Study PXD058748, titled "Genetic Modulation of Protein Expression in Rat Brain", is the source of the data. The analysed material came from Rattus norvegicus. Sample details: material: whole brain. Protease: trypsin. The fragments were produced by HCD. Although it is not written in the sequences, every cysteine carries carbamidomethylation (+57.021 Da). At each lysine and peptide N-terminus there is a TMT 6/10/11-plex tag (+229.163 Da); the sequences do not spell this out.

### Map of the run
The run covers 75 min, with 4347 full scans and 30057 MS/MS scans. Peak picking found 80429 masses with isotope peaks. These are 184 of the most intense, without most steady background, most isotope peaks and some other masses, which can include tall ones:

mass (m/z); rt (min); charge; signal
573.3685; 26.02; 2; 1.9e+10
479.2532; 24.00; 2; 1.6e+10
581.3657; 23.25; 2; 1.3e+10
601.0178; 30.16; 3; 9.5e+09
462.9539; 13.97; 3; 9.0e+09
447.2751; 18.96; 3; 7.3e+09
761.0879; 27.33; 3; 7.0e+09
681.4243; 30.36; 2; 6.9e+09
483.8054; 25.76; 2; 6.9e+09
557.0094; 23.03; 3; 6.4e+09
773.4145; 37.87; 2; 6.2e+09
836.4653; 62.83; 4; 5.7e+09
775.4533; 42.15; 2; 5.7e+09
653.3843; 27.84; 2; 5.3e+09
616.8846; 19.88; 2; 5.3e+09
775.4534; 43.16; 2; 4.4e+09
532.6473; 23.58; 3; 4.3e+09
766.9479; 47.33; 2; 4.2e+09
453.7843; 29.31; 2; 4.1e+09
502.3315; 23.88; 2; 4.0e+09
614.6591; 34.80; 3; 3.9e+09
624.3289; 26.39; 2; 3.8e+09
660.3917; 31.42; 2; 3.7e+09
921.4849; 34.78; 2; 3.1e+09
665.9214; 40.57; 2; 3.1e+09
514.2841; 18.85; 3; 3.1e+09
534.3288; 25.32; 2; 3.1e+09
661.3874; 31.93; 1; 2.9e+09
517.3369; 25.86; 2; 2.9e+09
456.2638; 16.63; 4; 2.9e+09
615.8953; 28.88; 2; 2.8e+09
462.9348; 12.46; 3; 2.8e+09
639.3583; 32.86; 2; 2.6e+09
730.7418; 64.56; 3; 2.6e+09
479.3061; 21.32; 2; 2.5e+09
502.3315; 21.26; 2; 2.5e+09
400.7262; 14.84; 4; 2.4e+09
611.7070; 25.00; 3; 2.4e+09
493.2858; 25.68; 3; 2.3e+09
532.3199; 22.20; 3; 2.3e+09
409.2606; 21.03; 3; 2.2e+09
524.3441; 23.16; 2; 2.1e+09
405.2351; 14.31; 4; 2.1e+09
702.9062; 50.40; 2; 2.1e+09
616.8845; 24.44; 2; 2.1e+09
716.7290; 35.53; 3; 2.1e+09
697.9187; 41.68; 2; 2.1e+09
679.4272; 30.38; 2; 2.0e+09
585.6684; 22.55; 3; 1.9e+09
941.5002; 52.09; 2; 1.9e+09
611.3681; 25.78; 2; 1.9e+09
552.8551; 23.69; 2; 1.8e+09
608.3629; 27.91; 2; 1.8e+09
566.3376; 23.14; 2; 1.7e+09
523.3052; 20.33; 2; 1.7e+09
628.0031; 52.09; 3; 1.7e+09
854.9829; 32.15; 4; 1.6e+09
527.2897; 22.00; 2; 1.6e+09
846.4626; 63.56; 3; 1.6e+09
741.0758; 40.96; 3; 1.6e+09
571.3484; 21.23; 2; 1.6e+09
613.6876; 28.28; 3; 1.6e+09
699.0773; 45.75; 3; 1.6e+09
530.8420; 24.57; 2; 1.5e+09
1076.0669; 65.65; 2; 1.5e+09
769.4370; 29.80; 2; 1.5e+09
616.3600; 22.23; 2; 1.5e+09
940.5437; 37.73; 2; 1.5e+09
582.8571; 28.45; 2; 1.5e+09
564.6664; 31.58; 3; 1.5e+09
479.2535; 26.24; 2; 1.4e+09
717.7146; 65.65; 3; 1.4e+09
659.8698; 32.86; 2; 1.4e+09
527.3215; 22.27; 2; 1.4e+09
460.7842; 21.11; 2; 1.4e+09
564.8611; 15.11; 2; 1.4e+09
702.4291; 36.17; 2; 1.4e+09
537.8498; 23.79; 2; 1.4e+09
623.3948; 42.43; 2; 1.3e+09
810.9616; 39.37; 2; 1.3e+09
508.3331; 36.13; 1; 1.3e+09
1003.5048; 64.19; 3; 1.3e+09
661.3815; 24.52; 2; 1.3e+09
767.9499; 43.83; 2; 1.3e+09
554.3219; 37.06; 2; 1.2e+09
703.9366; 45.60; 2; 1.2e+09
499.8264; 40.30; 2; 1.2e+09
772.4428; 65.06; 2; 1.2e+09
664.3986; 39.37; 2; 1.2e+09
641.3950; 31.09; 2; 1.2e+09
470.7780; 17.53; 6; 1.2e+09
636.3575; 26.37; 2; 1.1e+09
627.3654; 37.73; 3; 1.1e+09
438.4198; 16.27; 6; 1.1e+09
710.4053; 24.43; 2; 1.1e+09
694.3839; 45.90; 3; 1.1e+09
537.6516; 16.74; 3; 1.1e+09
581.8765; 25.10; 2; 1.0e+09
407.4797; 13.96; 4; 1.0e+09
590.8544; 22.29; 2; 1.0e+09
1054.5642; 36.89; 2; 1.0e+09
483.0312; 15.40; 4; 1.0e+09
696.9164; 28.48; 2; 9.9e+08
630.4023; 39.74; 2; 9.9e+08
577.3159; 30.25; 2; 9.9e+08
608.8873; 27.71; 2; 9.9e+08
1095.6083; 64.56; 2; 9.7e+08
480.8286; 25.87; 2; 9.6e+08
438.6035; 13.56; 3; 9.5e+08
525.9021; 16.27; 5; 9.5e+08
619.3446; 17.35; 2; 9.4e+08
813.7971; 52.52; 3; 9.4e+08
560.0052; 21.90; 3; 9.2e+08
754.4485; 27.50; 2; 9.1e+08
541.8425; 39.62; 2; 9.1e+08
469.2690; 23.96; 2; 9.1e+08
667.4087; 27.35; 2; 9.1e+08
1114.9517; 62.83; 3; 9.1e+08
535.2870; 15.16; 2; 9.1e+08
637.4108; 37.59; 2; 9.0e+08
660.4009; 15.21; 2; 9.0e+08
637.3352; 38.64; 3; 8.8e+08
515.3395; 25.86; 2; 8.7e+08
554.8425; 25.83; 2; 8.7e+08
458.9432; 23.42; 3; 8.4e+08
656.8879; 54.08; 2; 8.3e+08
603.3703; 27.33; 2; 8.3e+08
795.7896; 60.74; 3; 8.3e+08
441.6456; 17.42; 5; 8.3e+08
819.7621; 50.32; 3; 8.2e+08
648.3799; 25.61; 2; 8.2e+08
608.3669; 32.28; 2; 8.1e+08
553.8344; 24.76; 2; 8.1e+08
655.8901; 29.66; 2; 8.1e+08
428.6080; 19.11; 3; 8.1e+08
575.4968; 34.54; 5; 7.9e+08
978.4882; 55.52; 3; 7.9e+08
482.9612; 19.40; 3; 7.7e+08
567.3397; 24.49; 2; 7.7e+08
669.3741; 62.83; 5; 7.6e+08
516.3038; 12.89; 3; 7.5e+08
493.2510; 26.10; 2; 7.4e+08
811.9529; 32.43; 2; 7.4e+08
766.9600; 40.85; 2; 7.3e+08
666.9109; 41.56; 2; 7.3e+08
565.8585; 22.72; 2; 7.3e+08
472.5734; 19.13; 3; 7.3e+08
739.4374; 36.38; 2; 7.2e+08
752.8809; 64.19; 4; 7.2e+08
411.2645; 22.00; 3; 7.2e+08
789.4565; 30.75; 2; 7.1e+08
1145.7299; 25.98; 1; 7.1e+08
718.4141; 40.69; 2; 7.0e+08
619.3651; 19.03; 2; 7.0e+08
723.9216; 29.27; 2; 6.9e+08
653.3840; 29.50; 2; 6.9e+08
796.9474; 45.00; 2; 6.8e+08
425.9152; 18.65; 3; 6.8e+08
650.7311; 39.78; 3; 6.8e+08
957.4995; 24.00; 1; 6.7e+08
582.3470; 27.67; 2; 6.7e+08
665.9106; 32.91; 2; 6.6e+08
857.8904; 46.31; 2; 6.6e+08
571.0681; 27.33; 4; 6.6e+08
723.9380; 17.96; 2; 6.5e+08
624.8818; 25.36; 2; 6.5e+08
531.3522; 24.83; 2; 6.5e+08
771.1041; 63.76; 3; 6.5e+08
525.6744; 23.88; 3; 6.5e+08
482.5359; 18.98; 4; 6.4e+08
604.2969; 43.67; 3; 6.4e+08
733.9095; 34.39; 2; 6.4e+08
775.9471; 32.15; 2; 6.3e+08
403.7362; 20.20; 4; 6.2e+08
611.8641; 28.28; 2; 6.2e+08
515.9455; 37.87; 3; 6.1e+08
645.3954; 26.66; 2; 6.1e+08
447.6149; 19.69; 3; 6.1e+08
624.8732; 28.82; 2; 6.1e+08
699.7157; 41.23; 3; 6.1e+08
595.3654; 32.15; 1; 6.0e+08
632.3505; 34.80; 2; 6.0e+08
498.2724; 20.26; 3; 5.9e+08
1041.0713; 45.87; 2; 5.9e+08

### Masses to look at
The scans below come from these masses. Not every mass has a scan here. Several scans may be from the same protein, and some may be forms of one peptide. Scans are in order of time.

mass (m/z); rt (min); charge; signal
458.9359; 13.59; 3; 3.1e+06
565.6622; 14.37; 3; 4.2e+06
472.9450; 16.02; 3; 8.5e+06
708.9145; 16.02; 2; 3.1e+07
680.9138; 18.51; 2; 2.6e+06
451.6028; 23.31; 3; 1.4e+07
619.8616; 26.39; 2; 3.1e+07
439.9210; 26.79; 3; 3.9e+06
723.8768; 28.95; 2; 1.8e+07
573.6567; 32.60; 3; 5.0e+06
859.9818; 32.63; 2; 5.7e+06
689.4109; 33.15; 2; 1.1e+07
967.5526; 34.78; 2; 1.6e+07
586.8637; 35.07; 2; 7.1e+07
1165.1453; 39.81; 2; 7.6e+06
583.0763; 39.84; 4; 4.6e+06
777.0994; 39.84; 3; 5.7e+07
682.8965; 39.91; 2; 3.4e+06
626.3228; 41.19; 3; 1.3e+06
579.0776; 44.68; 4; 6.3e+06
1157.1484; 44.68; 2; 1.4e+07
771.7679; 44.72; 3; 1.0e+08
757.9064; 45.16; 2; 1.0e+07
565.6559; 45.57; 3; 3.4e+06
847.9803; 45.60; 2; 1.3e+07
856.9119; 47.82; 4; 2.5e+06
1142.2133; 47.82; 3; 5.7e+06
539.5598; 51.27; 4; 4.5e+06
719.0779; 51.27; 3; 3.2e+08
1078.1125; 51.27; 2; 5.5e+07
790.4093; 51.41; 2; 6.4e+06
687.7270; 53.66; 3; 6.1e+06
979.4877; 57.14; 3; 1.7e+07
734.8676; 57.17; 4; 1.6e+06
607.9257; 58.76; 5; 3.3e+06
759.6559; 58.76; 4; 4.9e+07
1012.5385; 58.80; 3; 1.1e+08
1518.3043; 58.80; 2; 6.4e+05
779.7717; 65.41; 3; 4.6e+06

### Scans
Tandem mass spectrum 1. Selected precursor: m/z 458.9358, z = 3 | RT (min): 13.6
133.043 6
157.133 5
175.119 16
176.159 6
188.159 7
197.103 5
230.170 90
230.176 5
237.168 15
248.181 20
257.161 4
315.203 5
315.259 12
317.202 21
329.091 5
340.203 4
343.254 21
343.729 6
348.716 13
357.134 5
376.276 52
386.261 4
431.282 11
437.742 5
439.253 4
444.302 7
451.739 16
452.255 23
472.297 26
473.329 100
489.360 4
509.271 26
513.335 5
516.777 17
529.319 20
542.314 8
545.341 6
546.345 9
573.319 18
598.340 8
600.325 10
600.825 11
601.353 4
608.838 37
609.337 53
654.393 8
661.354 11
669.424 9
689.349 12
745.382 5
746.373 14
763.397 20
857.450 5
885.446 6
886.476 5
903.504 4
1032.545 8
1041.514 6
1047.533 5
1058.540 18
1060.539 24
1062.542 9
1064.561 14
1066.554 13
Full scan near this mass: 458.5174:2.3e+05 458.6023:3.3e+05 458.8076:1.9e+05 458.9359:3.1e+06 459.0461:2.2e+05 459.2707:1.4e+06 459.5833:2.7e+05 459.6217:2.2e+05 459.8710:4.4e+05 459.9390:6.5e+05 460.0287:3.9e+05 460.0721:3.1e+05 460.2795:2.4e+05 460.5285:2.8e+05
Labelled peaks: 376.276 [y1 +K], 473.329 [y2 +P], 237.168 [y2++], 343.729 [y4++ +GR], 903.504 [y6 +GC], 452.255 [y6++], 1032.545 [y7 +E], 516.777 [y7++], 343.254 [b1 +L], 472.297 [b2 +E], 529.319 [b3 +G], 689.349 [b4 +C], 746.373 [b5 +G], 451.739 [b6++ +R], 669.424 [y4-NH3], 886.476 [y6-NH3], 885.446 [b6-NH3], 315.259 [a1], 444.302 [a2], 661.354 [a4], 133.043 [Imm-C(cam)], 230.170 [whole tag]
Proposed peptide: LEGCGRPK, high, 99%

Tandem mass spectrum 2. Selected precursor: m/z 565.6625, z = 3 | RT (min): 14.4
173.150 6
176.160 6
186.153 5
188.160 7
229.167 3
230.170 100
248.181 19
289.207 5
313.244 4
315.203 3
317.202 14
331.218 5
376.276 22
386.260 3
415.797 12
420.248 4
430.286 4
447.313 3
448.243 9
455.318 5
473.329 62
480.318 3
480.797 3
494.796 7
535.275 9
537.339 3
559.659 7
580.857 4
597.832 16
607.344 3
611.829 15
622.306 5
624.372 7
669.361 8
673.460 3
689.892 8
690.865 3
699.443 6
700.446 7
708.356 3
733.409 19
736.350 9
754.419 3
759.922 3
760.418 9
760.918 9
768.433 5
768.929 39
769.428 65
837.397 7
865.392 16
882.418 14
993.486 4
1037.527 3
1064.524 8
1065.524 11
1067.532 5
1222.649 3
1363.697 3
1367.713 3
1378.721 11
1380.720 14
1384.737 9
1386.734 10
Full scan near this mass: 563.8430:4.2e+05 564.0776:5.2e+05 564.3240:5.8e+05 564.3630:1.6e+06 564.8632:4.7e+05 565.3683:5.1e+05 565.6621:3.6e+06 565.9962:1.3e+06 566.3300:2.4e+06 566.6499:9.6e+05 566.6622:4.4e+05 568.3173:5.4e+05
Labelled peaks: 376.276 [y1 +K], 473.329 [y2 +P], 415.797 [y3++ +K], 480.318 [y4++ +E], 537.339 [y5++ +N], 580.857 [y6++ +S], 624.372 [y7++ +S], 689.892 [y8++ +M], 317.202 [b1 +S], 448.243 [b2 +M], 535.275 [b3 +S], 622.306 [b4 +S], 736.350 [b5 +N], 865.392 [b6 +E], 1222.649 [b7 +K], 611.829 [b7++], 455.318 [y2-H2O], 289.207 [a1], 420.248 [a2], 708.356 [a5], 837.397 [a6], 559.659 [prec-H2O+++], 230.170 [whole tag]
Proposed peptide: SMSSNEKPK, high, 99%

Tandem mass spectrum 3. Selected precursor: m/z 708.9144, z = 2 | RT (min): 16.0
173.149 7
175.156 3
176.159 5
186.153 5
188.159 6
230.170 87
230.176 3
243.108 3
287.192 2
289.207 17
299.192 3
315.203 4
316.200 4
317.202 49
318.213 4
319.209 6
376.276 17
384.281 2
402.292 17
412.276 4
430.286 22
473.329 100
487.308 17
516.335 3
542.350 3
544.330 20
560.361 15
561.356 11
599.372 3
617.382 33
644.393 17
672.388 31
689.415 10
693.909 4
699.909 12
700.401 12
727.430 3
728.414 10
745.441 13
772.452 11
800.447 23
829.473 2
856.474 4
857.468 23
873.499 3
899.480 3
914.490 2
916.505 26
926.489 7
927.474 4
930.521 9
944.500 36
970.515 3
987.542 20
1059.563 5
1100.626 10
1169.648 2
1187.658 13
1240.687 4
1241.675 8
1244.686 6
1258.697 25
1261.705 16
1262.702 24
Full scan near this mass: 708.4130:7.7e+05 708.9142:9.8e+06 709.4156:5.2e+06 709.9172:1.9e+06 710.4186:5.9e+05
Labelled peaks: 376.276 [y1 +K], 473.329 [y2 +P], 560.361 [y3 +S], 617.382 [y4 +G], 745.441 [y5 +Q], 873.499 [y6 +Q], 930.521 [y7 +G], 987.542 [y8 +G], 1100.626 [y9 +L], 317.202 [b1 +S], 430.286 [b2 +L], 487.308 [b3 +G], 544.330 [b4 +G], 672.388 [b5 +Q], 800.447 [b6 +Q], 857.468 [b7 +G], 944.500 [b8 +S], 542.350 [y3-H2O], 599.372 [y4-H2O], 727.430 [y5-H2O], 728.414 [y5-NH3], 856.474 [y6-NH3], 970.515 [y8-NH3], 412.276 [b2-H2O], 926.489 [b8-H2O], 927.474 [b8-NH3], 289.207 [a1], 402.292 [a2], 516.335 [a4], 644.393 [a5], 772.452 [a6], 829.473 [a7], 916.505 [a8], 699.909 [prec-H2O++], 700.401 [prec-NH3++], 243.108 [int. GGQ], 230.170 [whole tag]
Proposed peptide: SLGGQQGSPK, high, 99%

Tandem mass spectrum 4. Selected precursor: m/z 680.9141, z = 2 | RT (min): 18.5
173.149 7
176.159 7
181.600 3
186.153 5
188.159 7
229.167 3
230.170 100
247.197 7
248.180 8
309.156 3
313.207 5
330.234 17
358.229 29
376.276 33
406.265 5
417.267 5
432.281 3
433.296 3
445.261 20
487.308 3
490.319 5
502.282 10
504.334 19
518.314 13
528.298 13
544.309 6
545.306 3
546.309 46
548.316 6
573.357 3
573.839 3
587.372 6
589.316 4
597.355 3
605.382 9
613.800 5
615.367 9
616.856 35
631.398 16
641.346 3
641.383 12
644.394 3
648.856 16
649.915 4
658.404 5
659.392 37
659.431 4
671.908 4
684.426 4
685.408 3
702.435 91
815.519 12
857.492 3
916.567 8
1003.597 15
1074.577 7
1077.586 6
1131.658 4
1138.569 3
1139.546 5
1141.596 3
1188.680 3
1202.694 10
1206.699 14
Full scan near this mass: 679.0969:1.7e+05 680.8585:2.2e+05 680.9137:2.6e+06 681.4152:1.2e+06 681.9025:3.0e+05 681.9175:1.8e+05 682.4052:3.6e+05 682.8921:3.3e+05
Labelled peaks: 376.276 [y1 +K], 504.334 [y2 +Q], 605.382 [y3 +T], 702.435 [y4 +P], 815.519 [y5 +L], 916.567 [y6 +T], 1003.597 [y7 +S], 358.229 [b1 +Q], 445.261 [b2 +S], 546.309 [b3 +T], 659.392 [b4 +L], 857.492 [b6 +PT], 487.308 [y2-NH3], 587.372 [y3-H2O], 684.426 [y4-H2O], 685.408 [y4-NH3], 528.298 [b3-H2O], 641.383 [b4-H2O], 330.234 [a1], 417.267 [a2], 518.314 [a3], 631.398 [a4], 671.908 [prec-H2O++], 230.170 [whole tag]
Proposed peptide: QSTLPTQK, high, 99%

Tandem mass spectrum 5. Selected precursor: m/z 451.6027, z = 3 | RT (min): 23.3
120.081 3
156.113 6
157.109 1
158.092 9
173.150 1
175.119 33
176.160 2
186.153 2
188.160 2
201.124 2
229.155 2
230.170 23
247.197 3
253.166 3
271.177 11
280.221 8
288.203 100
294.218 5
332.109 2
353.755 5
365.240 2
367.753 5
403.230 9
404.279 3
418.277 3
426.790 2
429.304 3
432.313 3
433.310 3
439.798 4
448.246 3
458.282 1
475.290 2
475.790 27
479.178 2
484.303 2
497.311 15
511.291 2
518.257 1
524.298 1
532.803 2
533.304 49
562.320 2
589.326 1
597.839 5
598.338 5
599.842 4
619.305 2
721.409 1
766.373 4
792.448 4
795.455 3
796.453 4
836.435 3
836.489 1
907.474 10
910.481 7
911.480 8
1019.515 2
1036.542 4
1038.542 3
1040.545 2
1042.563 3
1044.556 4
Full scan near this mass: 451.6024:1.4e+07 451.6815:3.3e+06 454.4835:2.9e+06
Labelled peaks: 175.119 [y1 +R], 288.203 [y2 +L], 403.230 [y3 +D], 518.257 [y4 +D], 619.305 [y5 +T], 766.373 [y6 +F], 294.218 [b1++ +K], 367.753 [b2++ +F], 418.277 [b3++ +T], 475.790 [b4++ +D], 533.304 [b5++ +D], 157.109 [y1-H2O], 158.092 [y1-NH3], 271.177 [y2-NH3], 524.298 [b5-H2O++], 332.109 [int. TDD], 479.178 [int. FTDD], 120.081 [Imm-F], 230.170 [whole tag]
Proposed peptide: KFTDDLR, high, 99%

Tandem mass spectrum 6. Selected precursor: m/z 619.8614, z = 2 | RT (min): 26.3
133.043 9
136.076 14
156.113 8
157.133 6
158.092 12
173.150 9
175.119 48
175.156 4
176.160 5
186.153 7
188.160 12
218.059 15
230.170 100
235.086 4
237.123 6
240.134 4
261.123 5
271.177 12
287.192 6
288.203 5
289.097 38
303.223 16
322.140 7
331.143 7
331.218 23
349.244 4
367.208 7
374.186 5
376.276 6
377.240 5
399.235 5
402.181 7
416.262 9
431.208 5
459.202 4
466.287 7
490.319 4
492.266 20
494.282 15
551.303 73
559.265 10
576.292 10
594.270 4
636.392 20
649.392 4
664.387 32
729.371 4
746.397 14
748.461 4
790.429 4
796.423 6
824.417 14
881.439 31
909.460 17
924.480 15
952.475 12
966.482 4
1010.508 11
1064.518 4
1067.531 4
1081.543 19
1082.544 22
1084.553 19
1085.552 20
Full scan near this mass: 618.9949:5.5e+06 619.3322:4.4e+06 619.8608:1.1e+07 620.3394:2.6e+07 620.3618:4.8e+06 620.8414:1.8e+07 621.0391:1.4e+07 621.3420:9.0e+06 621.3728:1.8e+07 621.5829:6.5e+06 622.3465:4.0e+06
Labelled peaks: 376.276 [y1 +K], 490.319 [y2 +N], 377.240 [b1 +F], 492.266 [b2 +D], 349.244 [a1], 230.170 [whole tag]
Proposed peptide: FDVGTNK, fairly high, 85%
Further peaks fit a co-eluting peptide: TYGICGAIR [z=2] - 175.119 [y1], 288.203 [y2], 416.262 [y4], 494.282 [b2], 551.303 [b3], 576.292 [y5], 664.387 [b4], 746.397 [y7], 824.417 [b5], 881.439 [b6], 909.460 [y8], 952.475 [b7]

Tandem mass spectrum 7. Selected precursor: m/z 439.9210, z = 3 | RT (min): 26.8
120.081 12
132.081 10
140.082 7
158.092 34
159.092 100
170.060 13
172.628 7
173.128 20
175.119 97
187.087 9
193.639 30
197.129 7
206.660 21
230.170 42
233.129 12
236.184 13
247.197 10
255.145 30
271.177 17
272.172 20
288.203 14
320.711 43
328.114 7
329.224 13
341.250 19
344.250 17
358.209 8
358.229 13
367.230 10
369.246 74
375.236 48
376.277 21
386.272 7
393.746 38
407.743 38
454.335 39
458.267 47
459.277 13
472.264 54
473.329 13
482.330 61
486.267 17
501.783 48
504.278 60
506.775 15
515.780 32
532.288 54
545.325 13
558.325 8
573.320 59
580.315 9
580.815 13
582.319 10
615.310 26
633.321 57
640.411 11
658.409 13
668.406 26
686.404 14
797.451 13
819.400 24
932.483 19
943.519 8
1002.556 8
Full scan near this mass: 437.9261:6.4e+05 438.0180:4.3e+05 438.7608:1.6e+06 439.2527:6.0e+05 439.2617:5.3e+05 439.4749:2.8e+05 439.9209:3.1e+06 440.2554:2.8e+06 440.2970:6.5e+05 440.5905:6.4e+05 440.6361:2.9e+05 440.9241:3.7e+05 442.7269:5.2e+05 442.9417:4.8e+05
Labelled peaks: 175.119 [y1 +R], 288.203 [y2 +L], 375.236 [y3 +S], 504.278 [y4 +E], 633.321 [y5 +E], 819.400 [y6 +W], 932.483 [y7 +L], 386.272 [b1 +R], 193.639 [b1++], 407.743 [b4++ +LWE], 943.519 [b5 +E], 472.264 [b5++], 515.780 [b6++ +S], 158.092 [y1-NH3], 271.177 [y2-NH3], 358.209 [y3-NH3], 486.267 [y4-H2O], 615.310 [y5-H2O], 482.330 [b2-NH3], 668.406 [b3-NH3], 797.451 [b4-NH3], 506.775 [b6-H2O++], 159.092 [Imm-W], 230.170 [whole tag]
Proposed peptide: RLWEESLR, high, 99%

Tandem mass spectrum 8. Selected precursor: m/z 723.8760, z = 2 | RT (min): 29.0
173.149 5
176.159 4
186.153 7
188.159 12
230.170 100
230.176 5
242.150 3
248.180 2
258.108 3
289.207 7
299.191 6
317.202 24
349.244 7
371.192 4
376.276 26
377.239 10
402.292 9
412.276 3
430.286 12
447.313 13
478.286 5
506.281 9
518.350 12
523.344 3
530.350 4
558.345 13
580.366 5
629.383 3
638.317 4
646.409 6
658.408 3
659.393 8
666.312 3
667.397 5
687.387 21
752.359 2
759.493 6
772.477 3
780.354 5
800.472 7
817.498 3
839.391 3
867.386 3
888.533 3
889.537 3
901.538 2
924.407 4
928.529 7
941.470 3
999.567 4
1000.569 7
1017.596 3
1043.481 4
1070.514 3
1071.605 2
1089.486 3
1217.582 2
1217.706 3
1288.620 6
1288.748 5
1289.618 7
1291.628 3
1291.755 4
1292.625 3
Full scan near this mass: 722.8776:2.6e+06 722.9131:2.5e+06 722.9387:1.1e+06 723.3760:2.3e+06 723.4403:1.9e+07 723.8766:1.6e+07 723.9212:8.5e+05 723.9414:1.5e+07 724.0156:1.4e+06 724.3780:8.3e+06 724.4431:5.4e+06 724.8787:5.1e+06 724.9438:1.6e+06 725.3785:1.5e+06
Labelled peaks: 376.276 [y1 +K], 523.344 [y2 +F], 580.366 [y3 +G], 667.397 [y4 +S], 941.470 [y6 +CN], 1070.514 [y7 +E], 377.239 [b1 +F], 506.281 [b2 +E], 666.312 [b3 +C], 780.354 [b4 +N], 867.386 [b5 +S], 924.407 [b6 +G], 349.244 [a1], 478.286 [a2], 638.317 [a3], 752.359 [a4], 839.391 [a5], 230.170 [whole tag]
Proposed peptide: FECNSGFK, high, 99%
Further peaks fit a co-eluting peptide: SIQELQAAK [z=2] - 430.286 [b2], 447.313 [y2], 518.350 [y3], 558.345 [b3], 646.409 [y4], 687.387 [b4], 759.493 [y5], 800.472 [b5], 888.533 [y6], 928.529 [b6], 999.567 [b7]

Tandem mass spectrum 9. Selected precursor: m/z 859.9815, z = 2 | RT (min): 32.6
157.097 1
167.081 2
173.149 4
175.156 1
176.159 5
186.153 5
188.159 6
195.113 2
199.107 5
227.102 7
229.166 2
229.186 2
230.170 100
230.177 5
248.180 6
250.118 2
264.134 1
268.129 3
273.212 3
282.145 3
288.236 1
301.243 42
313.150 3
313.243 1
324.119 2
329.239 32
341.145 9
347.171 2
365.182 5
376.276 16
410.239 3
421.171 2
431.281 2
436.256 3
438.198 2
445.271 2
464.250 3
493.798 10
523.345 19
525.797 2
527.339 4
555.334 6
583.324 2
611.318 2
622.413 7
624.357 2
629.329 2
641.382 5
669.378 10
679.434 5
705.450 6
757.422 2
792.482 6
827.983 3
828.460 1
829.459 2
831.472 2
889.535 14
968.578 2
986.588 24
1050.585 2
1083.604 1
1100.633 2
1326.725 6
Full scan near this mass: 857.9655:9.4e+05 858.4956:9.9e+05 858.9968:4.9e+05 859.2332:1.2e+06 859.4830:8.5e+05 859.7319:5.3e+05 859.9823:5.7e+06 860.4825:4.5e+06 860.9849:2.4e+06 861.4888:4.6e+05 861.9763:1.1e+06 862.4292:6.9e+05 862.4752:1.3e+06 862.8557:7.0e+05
Labelled peaks: 376.276 [y1 +K], 523.345 [y2 +F], 622.413 [y3 +V], 1050.585 [y7], 525.797 [y7++], 329.239 [b1 +V], 555.334 [b3 +PE], 669.378 [b4 +N], 705.450 [y4-CH4SO], 792.482 [y5-CH4SO], 889.535 [y6-CH4SO], 986.588 [y7-CH4SO], 493.798 [y7-CH4SO++], 1100.633 [y8-CH4SO], 1326.725 [y10-CH4SO], 301.243 [a1], 527.339 [a3], 641.382 [a4], 827.983 [prec-CH4SO++], 264.134 [int. PPS-H2O], 282.145 [int. PPS], 341.145 [int. PEN], 438.198 [int. PENP], 230.170 [whole tag]
Proposed peptide: VPENPPSM(+15.99)VFK, high, 99%

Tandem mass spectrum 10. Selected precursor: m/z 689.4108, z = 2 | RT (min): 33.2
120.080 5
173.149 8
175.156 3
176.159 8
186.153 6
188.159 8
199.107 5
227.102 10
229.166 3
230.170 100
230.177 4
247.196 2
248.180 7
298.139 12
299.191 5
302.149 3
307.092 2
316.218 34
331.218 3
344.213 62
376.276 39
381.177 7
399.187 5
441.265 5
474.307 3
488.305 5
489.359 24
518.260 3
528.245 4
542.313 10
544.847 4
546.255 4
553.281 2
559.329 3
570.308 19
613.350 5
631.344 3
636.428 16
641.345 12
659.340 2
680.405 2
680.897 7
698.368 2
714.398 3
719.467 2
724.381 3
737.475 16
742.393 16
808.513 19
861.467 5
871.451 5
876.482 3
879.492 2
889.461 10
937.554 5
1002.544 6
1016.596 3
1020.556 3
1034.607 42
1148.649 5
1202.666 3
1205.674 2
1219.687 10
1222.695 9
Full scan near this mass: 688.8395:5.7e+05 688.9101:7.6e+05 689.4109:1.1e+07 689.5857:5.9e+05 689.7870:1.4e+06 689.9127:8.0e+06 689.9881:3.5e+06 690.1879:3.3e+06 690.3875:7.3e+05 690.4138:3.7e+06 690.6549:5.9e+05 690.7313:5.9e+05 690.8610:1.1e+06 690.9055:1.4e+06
Labelled peaks: 376.276 [y1 +K], 489.359 [y2 +L], 636.428 [y3 +F], 737.475 [y4 +T], 808.513 [y5 +A], 937.554 [y6 +E], 1034.607 [y7 +P], 344.213 [b1 +N], 441.265 [b2 +P], 570.308 [b3 +E], 641.345 [b4 +A], 742.393 [b5 +T], 889.461 [b6 +F], 1002.544 [b7 +L], 719.467 [y4-H2O], 1016.596 [y7-H2O], 553.281 [b3-NH3], 724.381 [b5-H2O], 871.451 [b6-H2O], 316.218 [a1], 542.313 [a3], 613.350 [a4], 714.398 [a5], 861.467 [a6], 680.405 [prec-H2O++], 680.897 [prec-NH3++], 199.107 [int. PE-CO], 227.102 [int. PE], 298.139 [int. PEA], 399.187 [int. PEAT], 546.255 [int. PEATF], 659.340 [int. PEATFL], 120.080 [Imm-F], 230.170 [whole tag]
Proposed peptide: NPEATFLK, high, 99%

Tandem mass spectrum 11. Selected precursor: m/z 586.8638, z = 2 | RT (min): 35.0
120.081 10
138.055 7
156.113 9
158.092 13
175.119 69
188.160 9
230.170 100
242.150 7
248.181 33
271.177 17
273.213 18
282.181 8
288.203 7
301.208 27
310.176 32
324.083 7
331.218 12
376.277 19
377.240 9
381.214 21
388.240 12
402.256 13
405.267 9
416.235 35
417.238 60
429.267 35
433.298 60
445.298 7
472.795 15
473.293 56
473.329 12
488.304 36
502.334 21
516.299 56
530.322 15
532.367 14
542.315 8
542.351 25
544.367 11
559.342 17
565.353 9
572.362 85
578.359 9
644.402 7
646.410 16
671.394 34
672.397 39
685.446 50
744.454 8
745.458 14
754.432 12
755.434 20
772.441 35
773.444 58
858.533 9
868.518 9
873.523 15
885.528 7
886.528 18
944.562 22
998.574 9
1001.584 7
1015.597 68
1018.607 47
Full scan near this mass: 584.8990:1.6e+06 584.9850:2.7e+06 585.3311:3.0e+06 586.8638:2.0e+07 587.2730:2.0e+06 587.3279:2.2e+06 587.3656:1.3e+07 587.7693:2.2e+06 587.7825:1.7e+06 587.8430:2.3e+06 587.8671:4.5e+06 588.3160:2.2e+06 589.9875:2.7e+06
Labelled peaks: 175.119 [y1 +R], 288.203 [y2 +L], 502.334 [y4 +TI], 301.208 [b1 +A], 429.267 [b2 +Q], 542.351 [b3 +L], 671.394 [b4 +E], 772.441 [b5 +T], 885.528 [b6 +I], 158.092 [y1-NH3], 271.177 [y2-NH3], 754.432 [b5-H2O], 273.213 [a1], 230.170 [whole tag]
Proposed peptide: AQLETILR, high, 99%

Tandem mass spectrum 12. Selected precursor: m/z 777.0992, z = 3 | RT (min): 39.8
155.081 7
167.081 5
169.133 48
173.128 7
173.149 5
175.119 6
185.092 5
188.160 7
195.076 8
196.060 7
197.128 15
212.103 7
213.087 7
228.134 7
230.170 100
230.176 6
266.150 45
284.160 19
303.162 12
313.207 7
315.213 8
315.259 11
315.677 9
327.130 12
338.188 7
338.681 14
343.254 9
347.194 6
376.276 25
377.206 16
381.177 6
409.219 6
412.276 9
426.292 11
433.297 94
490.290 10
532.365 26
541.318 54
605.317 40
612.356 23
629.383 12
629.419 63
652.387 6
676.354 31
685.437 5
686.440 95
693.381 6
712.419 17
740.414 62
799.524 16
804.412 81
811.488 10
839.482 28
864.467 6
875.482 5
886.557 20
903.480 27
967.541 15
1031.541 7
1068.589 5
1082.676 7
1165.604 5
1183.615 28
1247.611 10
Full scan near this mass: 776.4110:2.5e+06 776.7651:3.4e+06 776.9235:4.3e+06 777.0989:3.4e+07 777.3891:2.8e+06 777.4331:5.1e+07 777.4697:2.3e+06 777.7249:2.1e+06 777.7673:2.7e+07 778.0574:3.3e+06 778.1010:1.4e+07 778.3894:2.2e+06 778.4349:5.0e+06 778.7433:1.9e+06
Labelled peaks: 376.276 [y1 +K], 433.297 [y2 +G], 532.365 [y3 +V], 629.419 [y4 +P], 315.213 [y4++], 686.440 [y5 +G], 799.524 [y6 +I], 886.557 [y7 +S], 1082.676 [y9 +PV], 377.206 [b1 +M(+15.99)], 490.290 [b2 +L], 605.317 [b3 +D], 676.354 [b4 +A], 804.412 [b5 +Q], 903.480 [b6 +V], 1031.541 [b7 +Q], 1247.611 [b9 +TD], 426.292 [b2-CH4SO], 541.318 [b3-CH4SO], 612.356 [b4-CH4SO], 740.414 [b5-CH4SO], 839.482 [b6-CH4SO], 967.541 [b7-CH4SO], 1068.589 [b8-CH4SO], 1183.615 [b9-CH4SO], 875.482 [a6], 155.081 [int. GP], 169.133 [int. PV-CO], 185.092 [int. DP-CO], 197.128 [int. PV], 213.087 [int. DP], 228.134 [int. QV], 266.150 [int. PVS-H2O], 284.160 [int. PVS], 230.170 [whole tag]
Proposed peptide: M(+15.99)LDAQVQTDPVSIGPVGK, high, 99%

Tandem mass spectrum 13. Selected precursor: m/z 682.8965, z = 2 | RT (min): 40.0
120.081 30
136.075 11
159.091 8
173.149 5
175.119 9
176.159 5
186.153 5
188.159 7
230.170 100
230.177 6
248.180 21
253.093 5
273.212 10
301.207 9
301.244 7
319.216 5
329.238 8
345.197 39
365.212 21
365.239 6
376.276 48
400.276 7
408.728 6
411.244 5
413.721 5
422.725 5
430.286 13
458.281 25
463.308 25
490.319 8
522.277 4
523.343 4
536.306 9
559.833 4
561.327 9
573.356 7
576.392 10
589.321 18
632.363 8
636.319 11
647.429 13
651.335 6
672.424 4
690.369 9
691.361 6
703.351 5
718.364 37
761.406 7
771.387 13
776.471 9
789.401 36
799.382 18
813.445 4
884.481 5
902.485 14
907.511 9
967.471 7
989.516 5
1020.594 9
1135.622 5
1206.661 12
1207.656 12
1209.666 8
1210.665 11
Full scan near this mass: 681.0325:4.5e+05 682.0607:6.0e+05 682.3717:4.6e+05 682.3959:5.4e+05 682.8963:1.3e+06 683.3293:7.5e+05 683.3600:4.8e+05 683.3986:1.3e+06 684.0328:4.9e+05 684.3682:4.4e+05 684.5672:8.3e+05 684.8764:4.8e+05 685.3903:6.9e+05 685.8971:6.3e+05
Labelled peaks: 376.276 [y1 +K], 463.308 [y2 +S], 576.392 [y3 +I], 647.429 [y4 +A], 776.471 [y5 +E], 907.511 [y6 +M], 1020.594 [y7 +L], 345.197 [b1 +D], 458.281 [b2 +L], 589.321 [b3 +M], 718.364 [b4 +E], 789.401 [b5 +A], 902.485 [b6 +I], 989.516 [b7 +S], 771.387 [b5-H2O], 884.481 [b6-H2O], 430.286 [a2], 561.327 [a3], 690.369 [a4], 761.406 [a5], 230.170 [whole tag]
Proposed peptide: DLMEAISK, high, 99%

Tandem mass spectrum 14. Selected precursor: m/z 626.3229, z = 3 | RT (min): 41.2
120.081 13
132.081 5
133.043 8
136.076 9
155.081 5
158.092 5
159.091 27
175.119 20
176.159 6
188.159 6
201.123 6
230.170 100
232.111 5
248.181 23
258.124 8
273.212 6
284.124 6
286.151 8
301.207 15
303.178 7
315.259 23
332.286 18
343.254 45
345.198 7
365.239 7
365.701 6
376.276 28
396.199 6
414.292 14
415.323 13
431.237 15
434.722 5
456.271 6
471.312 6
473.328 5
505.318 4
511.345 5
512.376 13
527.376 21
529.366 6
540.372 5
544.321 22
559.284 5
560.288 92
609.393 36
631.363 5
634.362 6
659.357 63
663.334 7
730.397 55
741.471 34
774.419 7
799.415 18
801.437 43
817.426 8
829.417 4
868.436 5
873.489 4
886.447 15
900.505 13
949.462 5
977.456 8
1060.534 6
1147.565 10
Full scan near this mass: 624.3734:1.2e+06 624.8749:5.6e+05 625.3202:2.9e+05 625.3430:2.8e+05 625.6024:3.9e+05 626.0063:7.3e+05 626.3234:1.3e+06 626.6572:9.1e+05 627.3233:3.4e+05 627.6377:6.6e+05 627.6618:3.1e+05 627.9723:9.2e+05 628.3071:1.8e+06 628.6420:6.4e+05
Labelled peaks: 175.119 [y1 +R], 303.178 [y2 +Q], 431.237 [y3 +Q], 544.321 [y4 +L], 365.701 [y5++ +W], 801.437 [y6 +A], 900.505 [y7 +V], 1060.534 [y8 +C], 301.207 [b1 +A], 560.288 [b4 +SGD], 659.357 [b5 +V], 730.397 [b6 +A], 817.426 [b7 +S], 977.456 [b8 +C], 1147.565 [b10 +VA], 158.092 [y1-NH3], 286.151 [y2-NH3], 799.415 [b7-H2O], 273.212 [a1], 631.363 [a5], 949.462 [a8], 258.124 [int. AW], 133.043 [Imm-C(cam)], 159.091 [Imm-W], 230.170 [whole tag]
Proposed peptide: ASGDVASCVAWLQQR, high, 99%

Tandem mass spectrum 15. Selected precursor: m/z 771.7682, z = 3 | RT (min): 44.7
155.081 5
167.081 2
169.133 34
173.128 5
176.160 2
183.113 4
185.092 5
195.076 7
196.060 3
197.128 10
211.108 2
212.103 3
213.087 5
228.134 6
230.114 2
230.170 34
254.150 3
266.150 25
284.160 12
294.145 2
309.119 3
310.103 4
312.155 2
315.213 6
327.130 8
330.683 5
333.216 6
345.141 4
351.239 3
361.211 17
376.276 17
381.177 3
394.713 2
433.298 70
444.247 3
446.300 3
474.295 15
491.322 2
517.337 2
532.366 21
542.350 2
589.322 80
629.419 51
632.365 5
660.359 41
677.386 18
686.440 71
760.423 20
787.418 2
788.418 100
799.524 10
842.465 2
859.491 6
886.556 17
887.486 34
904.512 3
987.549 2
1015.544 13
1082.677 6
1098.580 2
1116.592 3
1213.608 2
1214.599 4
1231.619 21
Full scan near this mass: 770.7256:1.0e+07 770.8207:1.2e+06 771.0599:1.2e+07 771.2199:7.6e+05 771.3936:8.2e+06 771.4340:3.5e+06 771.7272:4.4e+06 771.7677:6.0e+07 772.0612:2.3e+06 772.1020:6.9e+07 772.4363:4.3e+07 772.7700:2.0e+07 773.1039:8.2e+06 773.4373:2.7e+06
Compared with scan 12, this peptide measures about 15.99 Da lighter. Shared peaks include scan 12's y2, y3, y4, y4++, y5, y6, y7 and y9. Moved by the same mass: that scan's b1 to 361.211, b2 to 474.295, b3 to 589.322, b4 to 660.359, b5 to 788.418.
Labelled peaks: 376.276 [y1 +K], 433.298 [y2 +G], 532.366 [y3 +V], 629.419 [y4 +P], 315.213 [y4++], 686.440 [y5 +G], 799.524 [y6 +I], 886.556 [y7 +S], 1082.677 [y9 +PV], 361.211 [b1 +M], 474.295 [b2 +L], 589.322 [b3 +D], 660.359 [b4 +A], 788.418 [b5 +Q], 887.486 [b6 +V], 1015.544 [b7 +Q], 1116.592 [b8 +T], 1231.619 [b9 +D], 1098.580 [b8-H2O], 1213.608 [b9-H2O], 1214.599 [b9-NH3], 333.216 [a1], 446.300 [a2], 632.365 [a4], 760.423 [a5], 859.491 [a6], 987.549 [a7], 155.081 [int. GP], 169.133 [int. PV-CO], 185.092 [int. DP-CO], 197.128 [int. PV], 212.103 [int. QT-H2O], 213.087 [int. DP], 228.134 [int. QV], 230.114 [int. QT], 254.150 [int. GPV], 266.150 [int. PVS-H2O], 284.160 [int. PVS], 312.155 [int. DPV], 327.130 [int. QTD-H2O], 345.141 [int. QTD], 230.170 [whole tag]
Proposed peptide: MLDAQVQTDPVSIGPVGK, high, 99%

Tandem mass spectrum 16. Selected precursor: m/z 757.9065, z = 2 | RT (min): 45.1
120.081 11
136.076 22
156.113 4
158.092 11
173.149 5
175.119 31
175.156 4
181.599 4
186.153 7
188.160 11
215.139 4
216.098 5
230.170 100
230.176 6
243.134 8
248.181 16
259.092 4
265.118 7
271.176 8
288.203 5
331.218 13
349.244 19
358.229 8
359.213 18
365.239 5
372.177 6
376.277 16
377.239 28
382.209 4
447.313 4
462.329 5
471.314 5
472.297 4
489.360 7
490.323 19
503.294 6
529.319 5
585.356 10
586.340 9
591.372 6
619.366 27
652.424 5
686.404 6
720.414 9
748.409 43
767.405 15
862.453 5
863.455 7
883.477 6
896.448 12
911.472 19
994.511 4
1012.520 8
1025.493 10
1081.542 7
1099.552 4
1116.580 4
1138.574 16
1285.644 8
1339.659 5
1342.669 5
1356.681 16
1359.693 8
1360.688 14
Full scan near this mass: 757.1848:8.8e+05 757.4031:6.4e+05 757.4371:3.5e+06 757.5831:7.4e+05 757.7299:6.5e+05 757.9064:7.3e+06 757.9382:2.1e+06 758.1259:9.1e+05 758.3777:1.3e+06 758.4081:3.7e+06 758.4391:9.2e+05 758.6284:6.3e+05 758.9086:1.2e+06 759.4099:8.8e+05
Labelled peaks: 175.119 [y1 +R], 288.203 [y2 +L], 503.294 [y4 +SQ], 767.405 [y6 +YT], 896.448 [y7 +E], 1025.493 [y8 +E], 1138.574 [y9 +L], 377.239 [b1 +F], 490.323 [b2 +L], 619.366 [b3 +E], 748.409 [b4 +E], 911.472 [b5 +Y], 1012.520 [b6 +T], 1099.552 [b7 +S], 158.092 [y1-NH3], 271.176 [y2-NH3], 994.511 [b6-H2O], 1081.542 [b7-H2O], 349.244 [a1], 462.329 [a2], 591.372 [a3], 720.414 [a4], 883.477 [a5], 215.139 [int. LE-CO], 216.098 [int. SQ], 243.134 [int. LE], 259.092 [int. EE], 265.118 [int. YT], 372.177 [int. LEE], 120.081 [Imm-F], 136.076 [Imm-Y], 230.170 [whole tag]
Proposed peptide: FLEEYTSQLR, high, 99%

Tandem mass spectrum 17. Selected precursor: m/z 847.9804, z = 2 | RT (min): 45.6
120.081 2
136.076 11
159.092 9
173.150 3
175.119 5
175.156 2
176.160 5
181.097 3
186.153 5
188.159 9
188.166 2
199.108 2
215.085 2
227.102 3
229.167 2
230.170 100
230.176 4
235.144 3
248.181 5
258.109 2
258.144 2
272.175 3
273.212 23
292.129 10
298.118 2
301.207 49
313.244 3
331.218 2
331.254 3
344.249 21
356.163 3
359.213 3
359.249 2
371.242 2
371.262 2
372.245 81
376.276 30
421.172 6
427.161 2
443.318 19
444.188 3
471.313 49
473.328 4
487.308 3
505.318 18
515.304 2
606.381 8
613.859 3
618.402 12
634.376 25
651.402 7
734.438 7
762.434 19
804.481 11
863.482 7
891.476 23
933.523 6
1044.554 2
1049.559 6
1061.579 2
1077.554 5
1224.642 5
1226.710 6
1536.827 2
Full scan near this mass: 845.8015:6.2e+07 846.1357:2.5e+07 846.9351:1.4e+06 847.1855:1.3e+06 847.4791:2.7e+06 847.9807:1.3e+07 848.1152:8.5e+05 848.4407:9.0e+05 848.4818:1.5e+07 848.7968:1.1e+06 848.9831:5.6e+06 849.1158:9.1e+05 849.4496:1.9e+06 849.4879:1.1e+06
Labelled peaks: 376.276 [y1 +K], 505.318 [y2 +E], 618.402 [y3 +L], 804.481 [y4 +W], 933.523 [y5 +E], 1061.579 [y6 +Q], 1224.642 [y7 +Y], 301.207 [b1 +A], 372.245 [b2 +A], 471.313 [b3 +V], 634.376 [b4 +Y], 762.434 [b5 +Q], 891.476 [b6 +E], 1077.554 [b7 +W], 359.249 [y1-NH3], 487.308 [y2-H2O], 1044.554 [y6-NH3], 273.212 [a1], 344.249 [a2], 443.318 [a3], 606.381 [a4], 734.438 [a5], 863.482 [a6], 1049.559 [a7], 258.109 [int. QE], 292.129 [int. YQ], 421.172 [int. YQE], 444.188 [int. QEW], 136.076 [Imm-Y], 159.092 [Imm-W], 230.170 [whole tag]
Proposed peptide: AAVYQEWLEK, high, 99%

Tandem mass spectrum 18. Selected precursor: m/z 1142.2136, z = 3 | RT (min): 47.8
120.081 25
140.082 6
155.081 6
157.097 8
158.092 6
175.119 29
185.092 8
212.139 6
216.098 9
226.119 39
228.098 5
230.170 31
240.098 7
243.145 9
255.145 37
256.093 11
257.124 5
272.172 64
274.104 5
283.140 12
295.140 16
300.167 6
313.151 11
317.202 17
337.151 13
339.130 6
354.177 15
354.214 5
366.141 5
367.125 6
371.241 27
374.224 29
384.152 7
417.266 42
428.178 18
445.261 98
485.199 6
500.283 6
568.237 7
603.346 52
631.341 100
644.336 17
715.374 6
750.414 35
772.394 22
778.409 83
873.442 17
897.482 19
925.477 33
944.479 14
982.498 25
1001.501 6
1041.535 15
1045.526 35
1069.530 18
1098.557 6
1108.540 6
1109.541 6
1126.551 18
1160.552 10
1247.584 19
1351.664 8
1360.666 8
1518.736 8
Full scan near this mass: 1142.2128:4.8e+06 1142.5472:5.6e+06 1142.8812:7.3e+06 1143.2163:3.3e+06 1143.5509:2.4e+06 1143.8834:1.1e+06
Labelled peaks: 175.119 [y1 +R], 272.172 [y2 +P], 371.241 [y3 +V], 500.283 [y4 +E], 644.336 [y6 +GS], 715.374 [y7 +A], 772.394 [y8 +G], 873.442 [y9 +T], 944.479 [y10 +A], 1045.526 [y11 +T], 1160.552 [y12 +D], 1247.584 [y13 +S], 1360.666 [y14 +L], 1518.736 [y16 +GT], 317.202 [b1 +S], 374.224 [b2 +G], 445.261 [b3 +A], 631.341 [b4 +W], 778.409 [b5 +F], 925.477 [b6 +F], 982.498 [b7 +G], 1069.530 [b8 +S], 1126.551 [b9 +G], 1351.664 [b11 +PQ], 158.092 [y1-NH3], 255.145 [y2-NH3], 354.214 [y3-NH3], 1108.540 [b9-H2O], 417.266 [a3], 603.346 [a4], 750.414 [a5], 897.482 [a6], 1041.535 [a8], 1098.557 [a9], 155.081 [int. GP], 157.097 [int. PS-CO], 185.092 [int. PS], 216.098 [int. SQ], 226.119 [int. PQ], 256.093 [int. DGT-H2O], 257.124 [int. QQ], 274.104 [int. DGT], 283.140 [int. GPQ], 295.140 [int. QPS-H2O], 313.151 [int. QPS], 354.177 [int. PQQ], 428.178 [int. PSQD], 485.199 [int. PSQDG], 120.081 [Imm-F], 230.170 [whole tag], 1109.541 [b9-H2O isotope]
Proposed peptide: SGAWFFGSGPQQPSQDGTLSDTATGAGSEVPR, high, 99%

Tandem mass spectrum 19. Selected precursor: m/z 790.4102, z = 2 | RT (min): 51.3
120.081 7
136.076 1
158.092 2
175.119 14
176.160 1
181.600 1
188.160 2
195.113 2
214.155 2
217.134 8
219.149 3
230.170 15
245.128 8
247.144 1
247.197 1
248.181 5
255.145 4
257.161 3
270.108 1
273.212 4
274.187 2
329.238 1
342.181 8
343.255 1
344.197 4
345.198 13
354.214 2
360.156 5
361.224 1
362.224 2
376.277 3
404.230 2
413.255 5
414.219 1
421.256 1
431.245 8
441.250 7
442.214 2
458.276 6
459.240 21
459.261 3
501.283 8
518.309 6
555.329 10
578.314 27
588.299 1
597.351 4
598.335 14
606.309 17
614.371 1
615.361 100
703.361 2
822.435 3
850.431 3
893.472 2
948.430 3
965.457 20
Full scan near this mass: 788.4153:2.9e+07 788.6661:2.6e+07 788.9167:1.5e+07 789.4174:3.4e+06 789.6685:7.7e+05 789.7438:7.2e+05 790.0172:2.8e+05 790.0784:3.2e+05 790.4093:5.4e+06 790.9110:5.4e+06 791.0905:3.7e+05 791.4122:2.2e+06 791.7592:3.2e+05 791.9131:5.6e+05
Labelled peaks: 175.119 [y1 +R], 274.187 [y2 +V], 421.256 [y3 +F], 518.309 [y4 +P], 615.361 [y5 +P], 345.198 [b1 +D], 459.240 [b2 +N], 606.309 [b3 +F], 703.361 [b4 +P], 850.431 [b5 +F], 965.457 [b6 +D], 158.092 [y1-NH3], 257.161 [y2-NH3], 404.230 [y3-NH3], 501.283 [y4-NH3], 598.335 [y5-NH3], 442.214 [b2-NH3], 588.299 [b3-H2O], 948.430 [b6-NH3], 431.245 [a2], 578.314 [a3], 822.435 [a5], 195.113 [int. PP], 217.134 [int. FP-CO], 219.149 [int. FV-CO], 245.128 [int. FP], 247.144 [int. FV], 342.181 [int. PPF], 344.197 [int. PFV], 360.156 [int. PFD], 441.250 [int. PPFV], 120.081 [Imm-F], 230.170 [whole tag]
Proposed peptide: DNFPFDPPFVR, high, 99%

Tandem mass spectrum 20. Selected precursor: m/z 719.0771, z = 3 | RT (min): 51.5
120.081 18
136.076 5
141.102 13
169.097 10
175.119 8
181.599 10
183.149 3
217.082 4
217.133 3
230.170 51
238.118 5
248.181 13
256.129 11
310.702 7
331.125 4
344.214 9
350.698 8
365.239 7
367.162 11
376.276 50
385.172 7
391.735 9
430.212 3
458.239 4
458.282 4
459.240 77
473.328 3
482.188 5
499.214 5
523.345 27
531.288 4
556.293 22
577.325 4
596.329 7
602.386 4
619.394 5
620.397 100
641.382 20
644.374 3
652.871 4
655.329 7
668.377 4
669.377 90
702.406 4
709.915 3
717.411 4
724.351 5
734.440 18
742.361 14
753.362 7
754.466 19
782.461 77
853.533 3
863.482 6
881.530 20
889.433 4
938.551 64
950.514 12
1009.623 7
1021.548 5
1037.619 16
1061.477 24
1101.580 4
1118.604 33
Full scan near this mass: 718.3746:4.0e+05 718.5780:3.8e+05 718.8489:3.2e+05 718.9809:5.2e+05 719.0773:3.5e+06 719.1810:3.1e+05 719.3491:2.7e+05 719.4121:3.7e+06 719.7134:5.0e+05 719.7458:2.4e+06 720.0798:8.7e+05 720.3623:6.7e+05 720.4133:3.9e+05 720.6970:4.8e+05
Labelled peaks: 376.276 [y1 +K], 523.345 [y2 +F], 620.397 [y3 +P], 310.702 [y3++], 734.440 [y4 +N], 863.482 [y5 +E], 950.514 [y6 +S], 1021.548 [y7 +A], 1118.604 [y8 +P], 344.214 [b1 +N], 459.240 [b2 +D], 556.293 [b3 +P], 669.377 [b4 +L], 782.461 [b5 +L], 881.530 [b6 +V], 938.551 [b7 +G], 1037.619 [b8 +V], 602.386 [y3-H2O], 717.411 [y4-NH3], 1101.580 [y8-NH3], 641.382 [a4], 754.466 [a5], 853.533 [a6], 1009.623 [a8], 141.102 [int. PA-CO], 169.097 [int. PA], 217.082 [int. SE], 238.118 [int. PAS-H2O], 256.129 [int. PAS], 331.125 [int. SEN], 385.172 [int. PASE], 499.214 [int. PASEN], 120.081 [Imm-F], 230.170 [whole tag]
Proposed peptide: NDPLLVGVPASENPFK, high, 99%

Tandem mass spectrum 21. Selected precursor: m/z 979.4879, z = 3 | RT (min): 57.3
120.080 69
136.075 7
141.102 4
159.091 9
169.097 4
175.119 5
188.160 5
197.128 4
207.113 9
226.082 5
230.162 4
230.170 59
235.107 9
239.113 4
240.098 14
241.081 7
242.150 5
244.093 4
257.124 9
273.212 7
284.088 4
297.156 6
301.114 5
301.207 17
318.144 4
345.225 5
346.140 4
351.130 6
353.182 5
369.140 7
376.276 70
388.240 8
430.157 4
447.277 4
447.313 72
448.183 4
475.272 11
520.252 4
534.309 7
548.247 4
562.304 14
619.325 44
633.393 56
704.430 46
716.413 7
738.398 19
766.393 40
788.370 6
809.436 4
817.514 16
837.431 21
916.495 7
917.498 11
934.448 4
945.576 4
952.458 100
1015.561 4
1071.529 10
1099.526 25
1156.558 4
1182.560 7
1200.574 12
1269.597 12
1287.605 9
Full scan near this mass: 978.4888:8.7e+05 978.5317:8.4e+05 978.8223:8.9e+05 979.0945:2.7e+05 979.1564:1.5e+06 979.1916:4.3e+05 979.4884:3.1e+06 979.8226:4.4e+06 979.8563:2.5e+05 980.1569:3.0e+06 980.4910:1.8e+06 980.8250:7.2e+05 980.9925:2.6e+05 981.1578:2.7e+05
Labelled peaks: 376.276 [y1 +K], 447.313 [y2 +A], 633.393 [y3 +W], 704.430 [y4 +A], 817.514 [y5 +L], 945.576 [y6 +Q], 301.207 [b1 +A], 388.240 [b2 +S], 475.272 [b3 +S], 562.304 [b4 +S], 619.325 [b5 +G], 766.393 [b6 +F], 837.431 [b7 +A], 952.458 [b8 +D], 1099.526 [b9 +F], 1200.574 [b10 +T], 1287.605 [b11 +S], 934.448 [b8-H2O], 1182.560 [b10-H2O], 1269.597 [b11-H2O], 273.212 [a1], 447.277 [a3], 534.309 [a4], 738.398 [a6], 809.436 [a7], 1071.529 [a9], 207.113 [int. SF-CO], 226.082 [int. NE-H2O], 235.107 [int. SF], 242.150 [int. QL], 244.093 [int. NE], 257.124 [int. QQ], 301.114 [int. GNE], 430.157 [int. GNEE], 448.183 [int. FGNE], 120.080 [Imm-F], 159.091 [Imm-W], 230.170 [whole tag]
Proposed peptide: ASSSGFADFTSFGNEEQQLAWAK, high, 99%

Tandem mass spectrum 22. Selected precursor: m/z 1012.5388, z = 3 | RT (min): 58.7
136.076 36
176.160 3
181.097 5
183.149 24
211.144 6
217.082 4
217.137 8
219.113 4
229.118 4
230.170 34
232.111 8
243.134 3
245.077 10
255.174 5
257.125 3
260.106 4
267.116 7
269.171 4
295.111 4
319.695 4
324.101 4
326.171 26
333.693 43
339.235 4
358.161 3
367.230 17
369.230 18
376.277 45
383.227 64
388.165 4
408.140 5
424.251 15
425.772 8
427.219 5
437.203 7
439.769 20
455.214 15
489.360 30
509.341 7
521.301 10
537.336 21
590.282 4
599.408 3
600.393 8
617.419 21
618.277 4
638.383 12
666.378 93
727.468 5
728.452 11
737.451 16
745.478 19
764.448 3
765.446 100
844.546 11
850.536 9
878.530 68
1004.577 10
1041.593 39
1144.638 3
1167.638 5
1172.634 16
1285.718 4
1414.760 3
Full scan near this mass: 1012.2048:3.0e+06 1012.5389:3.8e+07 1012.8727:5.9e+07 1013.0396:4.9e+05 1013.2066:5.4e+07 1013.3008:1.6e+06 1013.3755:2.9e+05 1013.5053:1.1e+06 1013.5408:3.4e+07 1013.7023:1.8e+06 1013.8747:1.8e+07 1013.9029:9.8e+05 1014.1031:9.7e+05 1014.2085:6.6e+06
Labelled peaks: 376.277 [y1 +K], 489.360 [y2 +L], 617.419 [y3 +Q], 745.478 [y4 +Q], 844.546 [y5 +V], 1004.577 [y6 +C], 1167.638 [y7 +Y], 367.230 [b1 +H], 424.251 [b2 +G], 537.336 [b3 +L], 269.171 [b3++], 666.378 [b4 +E], 333.693 [b4++], 765.446 [b5 +V], 383.227 [b5++], 878.530 [b6 +I], 439.769 [b6++], 1041.593 [b7 +Y], 521.301 [b7++], 1172.634 [b8 +M], 1285.718 [b9 +I], 1414.760 [b10 +E], 599.408 [y3-H2O], 600.393 [y3-NH3], 727.468 [y4-H2O], 728.452 [y4-NH3], 339.235 [a1], 509.341 [a3], 638.383 [a4], 737.451 [a5], 850.536 [a6], 1144.638 [a8], 183.149 [int. PI-CO], 211.144 [int. PI], 217.082 [int. DE-CO], 229.118 [int. EV], 232.111 [int. CV-CO], 243.134 [int. LE], 245.077 [int. DE], 257.125 [int. QQ], 260.106 [int. CV], 267.116 [int. YM-CO], 295.111 [int. YM], 324.101 [int. YC], 326.171 [int. PID], 358.161 [int. IDE], 388.165 [int. CVQ], 408.140 [int. DEY], 455.214 [int. EPID], 618.277 [int. PIDEY], 136.076 [Imm-Y], 230.170 [whole tag]
Proposed peptide: HGLEVIYMIEPIDEYCVQQLK, high, 99%

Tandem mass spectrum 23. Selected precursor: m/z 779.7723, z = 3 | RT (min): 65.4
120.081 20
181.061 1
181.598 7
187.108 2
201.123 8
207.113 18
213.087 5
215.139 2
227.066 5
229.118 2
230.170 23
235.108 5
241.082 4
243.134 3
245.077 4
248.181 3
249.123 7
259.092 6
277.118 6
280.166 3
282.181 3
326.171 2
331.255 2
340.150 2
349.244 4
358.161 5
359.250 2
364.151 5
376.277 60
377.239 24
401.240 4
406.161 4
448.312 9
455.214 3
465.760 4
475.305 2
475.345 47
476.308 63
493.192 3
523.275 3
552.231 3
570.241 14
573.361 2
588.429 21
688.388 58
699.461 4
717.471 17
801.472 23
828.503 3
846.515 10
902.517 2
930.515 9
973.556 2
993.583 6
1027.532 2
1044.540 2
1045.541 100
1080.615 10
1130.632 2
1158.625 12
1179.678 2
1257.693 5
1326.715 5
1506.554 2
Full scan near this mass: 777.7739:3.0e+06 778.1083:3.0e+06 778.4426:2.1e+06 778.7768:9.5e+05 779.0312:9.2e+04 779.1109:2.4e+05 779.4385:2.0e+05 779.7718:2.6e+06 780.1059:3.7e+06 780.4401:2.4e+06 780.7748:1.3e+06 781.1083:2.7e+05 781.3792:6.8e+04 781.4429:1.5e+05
Labelled peaks: 376.277 [y1 +K], 475.345 [y2 +V], 588.429 [y3 +L], 717.471 [y4 +E], 846.515 [y5 +E], 993.583 [y6 +F], 1080.615 [y7 +S], 1179.678 [y8 +V], 377.239 [b1 +F], 476.308 [b2 +V], 573.361 [b3 +P], 688.388 [b4 +D], 801.472 [b5 +L], 930.515 [b6 +E], 1045.541 [b7 +D], 1158.625 [b8 +I], 1257.693 [b9 +V], 359.250 [y1-NH3], 699.461 [y4-H2O], 828.503 [y5-H2O], 1027.532 [b7-H2O], 1326.715 [b10-H2O], 349.244 [a1], 448.312 [a2], 902.517 [a6], 1130.632 [a8], 187.108 [int. VS], 201.123 [int. DL-CO], 207.113 [int. SF-CO], 213.087 [int. PD], 215.139 [int. LE-CO], 227.066 [int. ED-H2O], 229.118 [int. DL], 235.108 [int. SF], 241.082 [int. EE-H2O], 243.134 [int. LE], 245.077 [int. ED], 249.123 [int. FE-CO], 259.092 [int. EE], 277.118 [int. FE], 326.171 [int. PDL], 340.150 [int. DLE-H2O], 358.161 [int. DLE], 364.151 [int. SFE], 406.161 [int. FEE], 455.214 [int. PDLE], 493.192 [int. SFEE], 570.241 [int. PDLED], 120.081 [Imm-F], 230.170 [whole tag]
Proposed peptide: FVPDLEDIVSFEELVK, high, 99%

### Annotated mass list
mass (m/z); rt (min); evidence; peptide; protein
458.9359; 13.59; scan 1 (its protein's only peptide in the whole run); LEGCGRPK; Slc41a3 (rests on one peptide)
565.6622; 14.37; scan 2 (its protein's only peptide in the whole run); SMSSNEKPK; Lman1 (rests on one peptide)
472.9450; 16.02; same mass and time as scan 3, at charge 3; SLGGQQGSPK; Iqsec1
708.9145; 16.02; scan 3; SLGGQQGSPK; Iqsec1
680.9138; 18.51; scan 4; QSTLPTQK; Cnksr2
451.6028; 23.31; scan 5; KFTDDLR; Iqsec1
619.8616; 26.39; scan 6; FDVGTNK; Inpp5j
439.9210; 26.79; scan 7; RLWEESLR; Cracd
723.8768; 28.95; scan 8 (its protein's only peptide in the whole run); FECNSGFK; Cfh (rests on one peptide)
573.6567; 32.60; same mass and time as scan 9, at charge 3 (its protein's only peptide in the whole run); VPENPPSM(+15.99)VFK; Tagln (rests on one peptide)
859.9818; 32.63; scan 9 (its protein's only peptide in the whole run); VPENPPSM(+15.99)VFK; Tagln (rests on one peptide)
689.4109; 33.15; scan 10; NPEATFLK; Cracd
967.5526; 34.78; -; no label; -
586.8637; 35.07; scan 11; AQLETILR; Eps15l1
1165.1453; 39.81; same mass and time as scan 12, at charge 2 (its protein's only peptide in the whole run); M(+15.99)LDAQVQTDPVSIGPVGK; Bcas1 (or a close relative) (rests on one peptide)
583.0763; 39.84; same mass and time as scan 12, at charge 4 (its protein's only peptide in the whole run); M(+15.99)LDAQVQTDPVSIGPVGK; Bcas1 (or a close relative) (rests on one peptide)
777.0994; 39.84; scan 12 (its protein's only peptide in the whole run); M(+15.99)LDAQVQTDPVSIGPVGK; Bcas1 (or a close relative) (rests on one peptide)
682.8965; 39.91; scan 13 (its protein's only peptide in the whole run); DLMEAISK; Usp35 (rests on one peptide)
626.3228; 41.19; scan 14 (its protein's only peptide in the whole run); ASGDVASCVAWLQQR; Spata2L (rests on one peptide)
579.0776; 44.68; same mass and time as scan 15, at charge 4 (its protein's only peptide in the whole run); MLDAQVQTDPVSIGPVGK; Bcas1 (or a close relative) (rests on one peptide)
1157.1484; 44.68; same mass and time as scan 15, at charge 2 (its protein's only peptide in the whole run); MLDAQVQTDPVSIGPVGK; Bcas1 (or a close relative) (rests on one peptide)
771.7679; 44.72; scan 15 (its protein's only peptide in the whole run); MLDAQVQTDPVSIGPVGK; Bcas1 (or a close relative) (rests on one peptide)
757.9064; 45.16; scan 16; FLEEYTSQLR; Washc4
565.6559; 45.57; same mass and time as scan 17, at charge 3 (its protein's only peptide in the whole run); AAVYQEWLEK; Map9 (rests on one peptide)
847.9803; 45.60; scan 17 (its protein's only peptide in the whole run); AAVYQEWLEK; Map9 (rests on one peptide)
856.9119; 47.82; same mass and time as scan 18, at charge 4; SGAWFFGSGPQQPSQDGTLSDTATGAGSEVPR; Rims1
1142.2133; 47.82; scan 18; SGAWFFGSGPQQPSQDGTLSDTATGAGSEVPR; Rims1
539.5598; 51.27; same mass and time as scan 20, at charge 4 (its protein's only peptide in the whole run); NDPLLVGVPASENPFK; Gng7 (rests on one peptide)
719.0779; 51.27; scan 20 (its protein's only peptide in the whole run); NDPLLVGVPASENPFK; Gng7 (rests on one peptide)
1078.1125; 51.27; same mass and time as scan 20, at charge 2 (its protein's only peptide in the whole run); NDPLLVGVPASENPFK; Gng7 (rests on one peptide)
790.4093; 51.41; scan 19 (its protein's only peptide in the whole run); DNFPFDPPFVR; Ube2q2 (rests on one peptide)
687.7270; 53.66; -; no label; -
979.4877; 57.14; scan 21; ASSSGFADFTSFGNEEQQLAWAK; Eps15l1
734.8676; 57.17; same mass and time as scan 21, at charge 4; ASSSGFADFTSFGNEEQQLAWAK; Eps15l1
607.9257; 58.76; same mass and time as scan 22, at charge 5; HGLEVIYMIEPIDEYCVQQLK; Hsp90aa1
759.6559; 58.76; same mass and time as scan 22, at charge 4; HGLEVIYMIEPIDEYCVQQLK; Hsp90aa1
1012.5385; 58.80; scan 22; HGLEVIYMIEPIDEYCVQQLK; Hsp90aa1
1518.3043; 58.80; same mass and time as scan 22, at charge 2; HGLEVIYMIEPIDEYCVQQLK; Hsp90aa1
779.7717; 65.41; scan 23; FVPDLEDIVSFEELVK; Washc4

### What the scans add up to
- Scans 3 and 5: 2 peptides of IQ motif and SEC7 domain-containing protein 1 (Iqsec1, A0A0G2JUG7). These scans cover residues 409-418 and 851-857 of its 962 residues.
- Scans 7 and 10: 2 peptides of Capping protein inhibiting regulator of actin dynamics (Cracd, A0ABK0LCY4). These scans cover residues 265-272 and 995-1002 of its 1336 residues.
- Scans 11 and 21: 2 peptides of Epidermal growth factor receptor substrate 15-like 1 (Eps15l1, A0A8I6A726). These scans cover residues 524-531 and 868-890 of its 925 residues.
- Scans 16 and 23: 2 peptides of WASH complex subunit 4 (Washc4, A0ABK0LHS6). These scans cover residues 34-43 and 943-958 of its 1188 residues.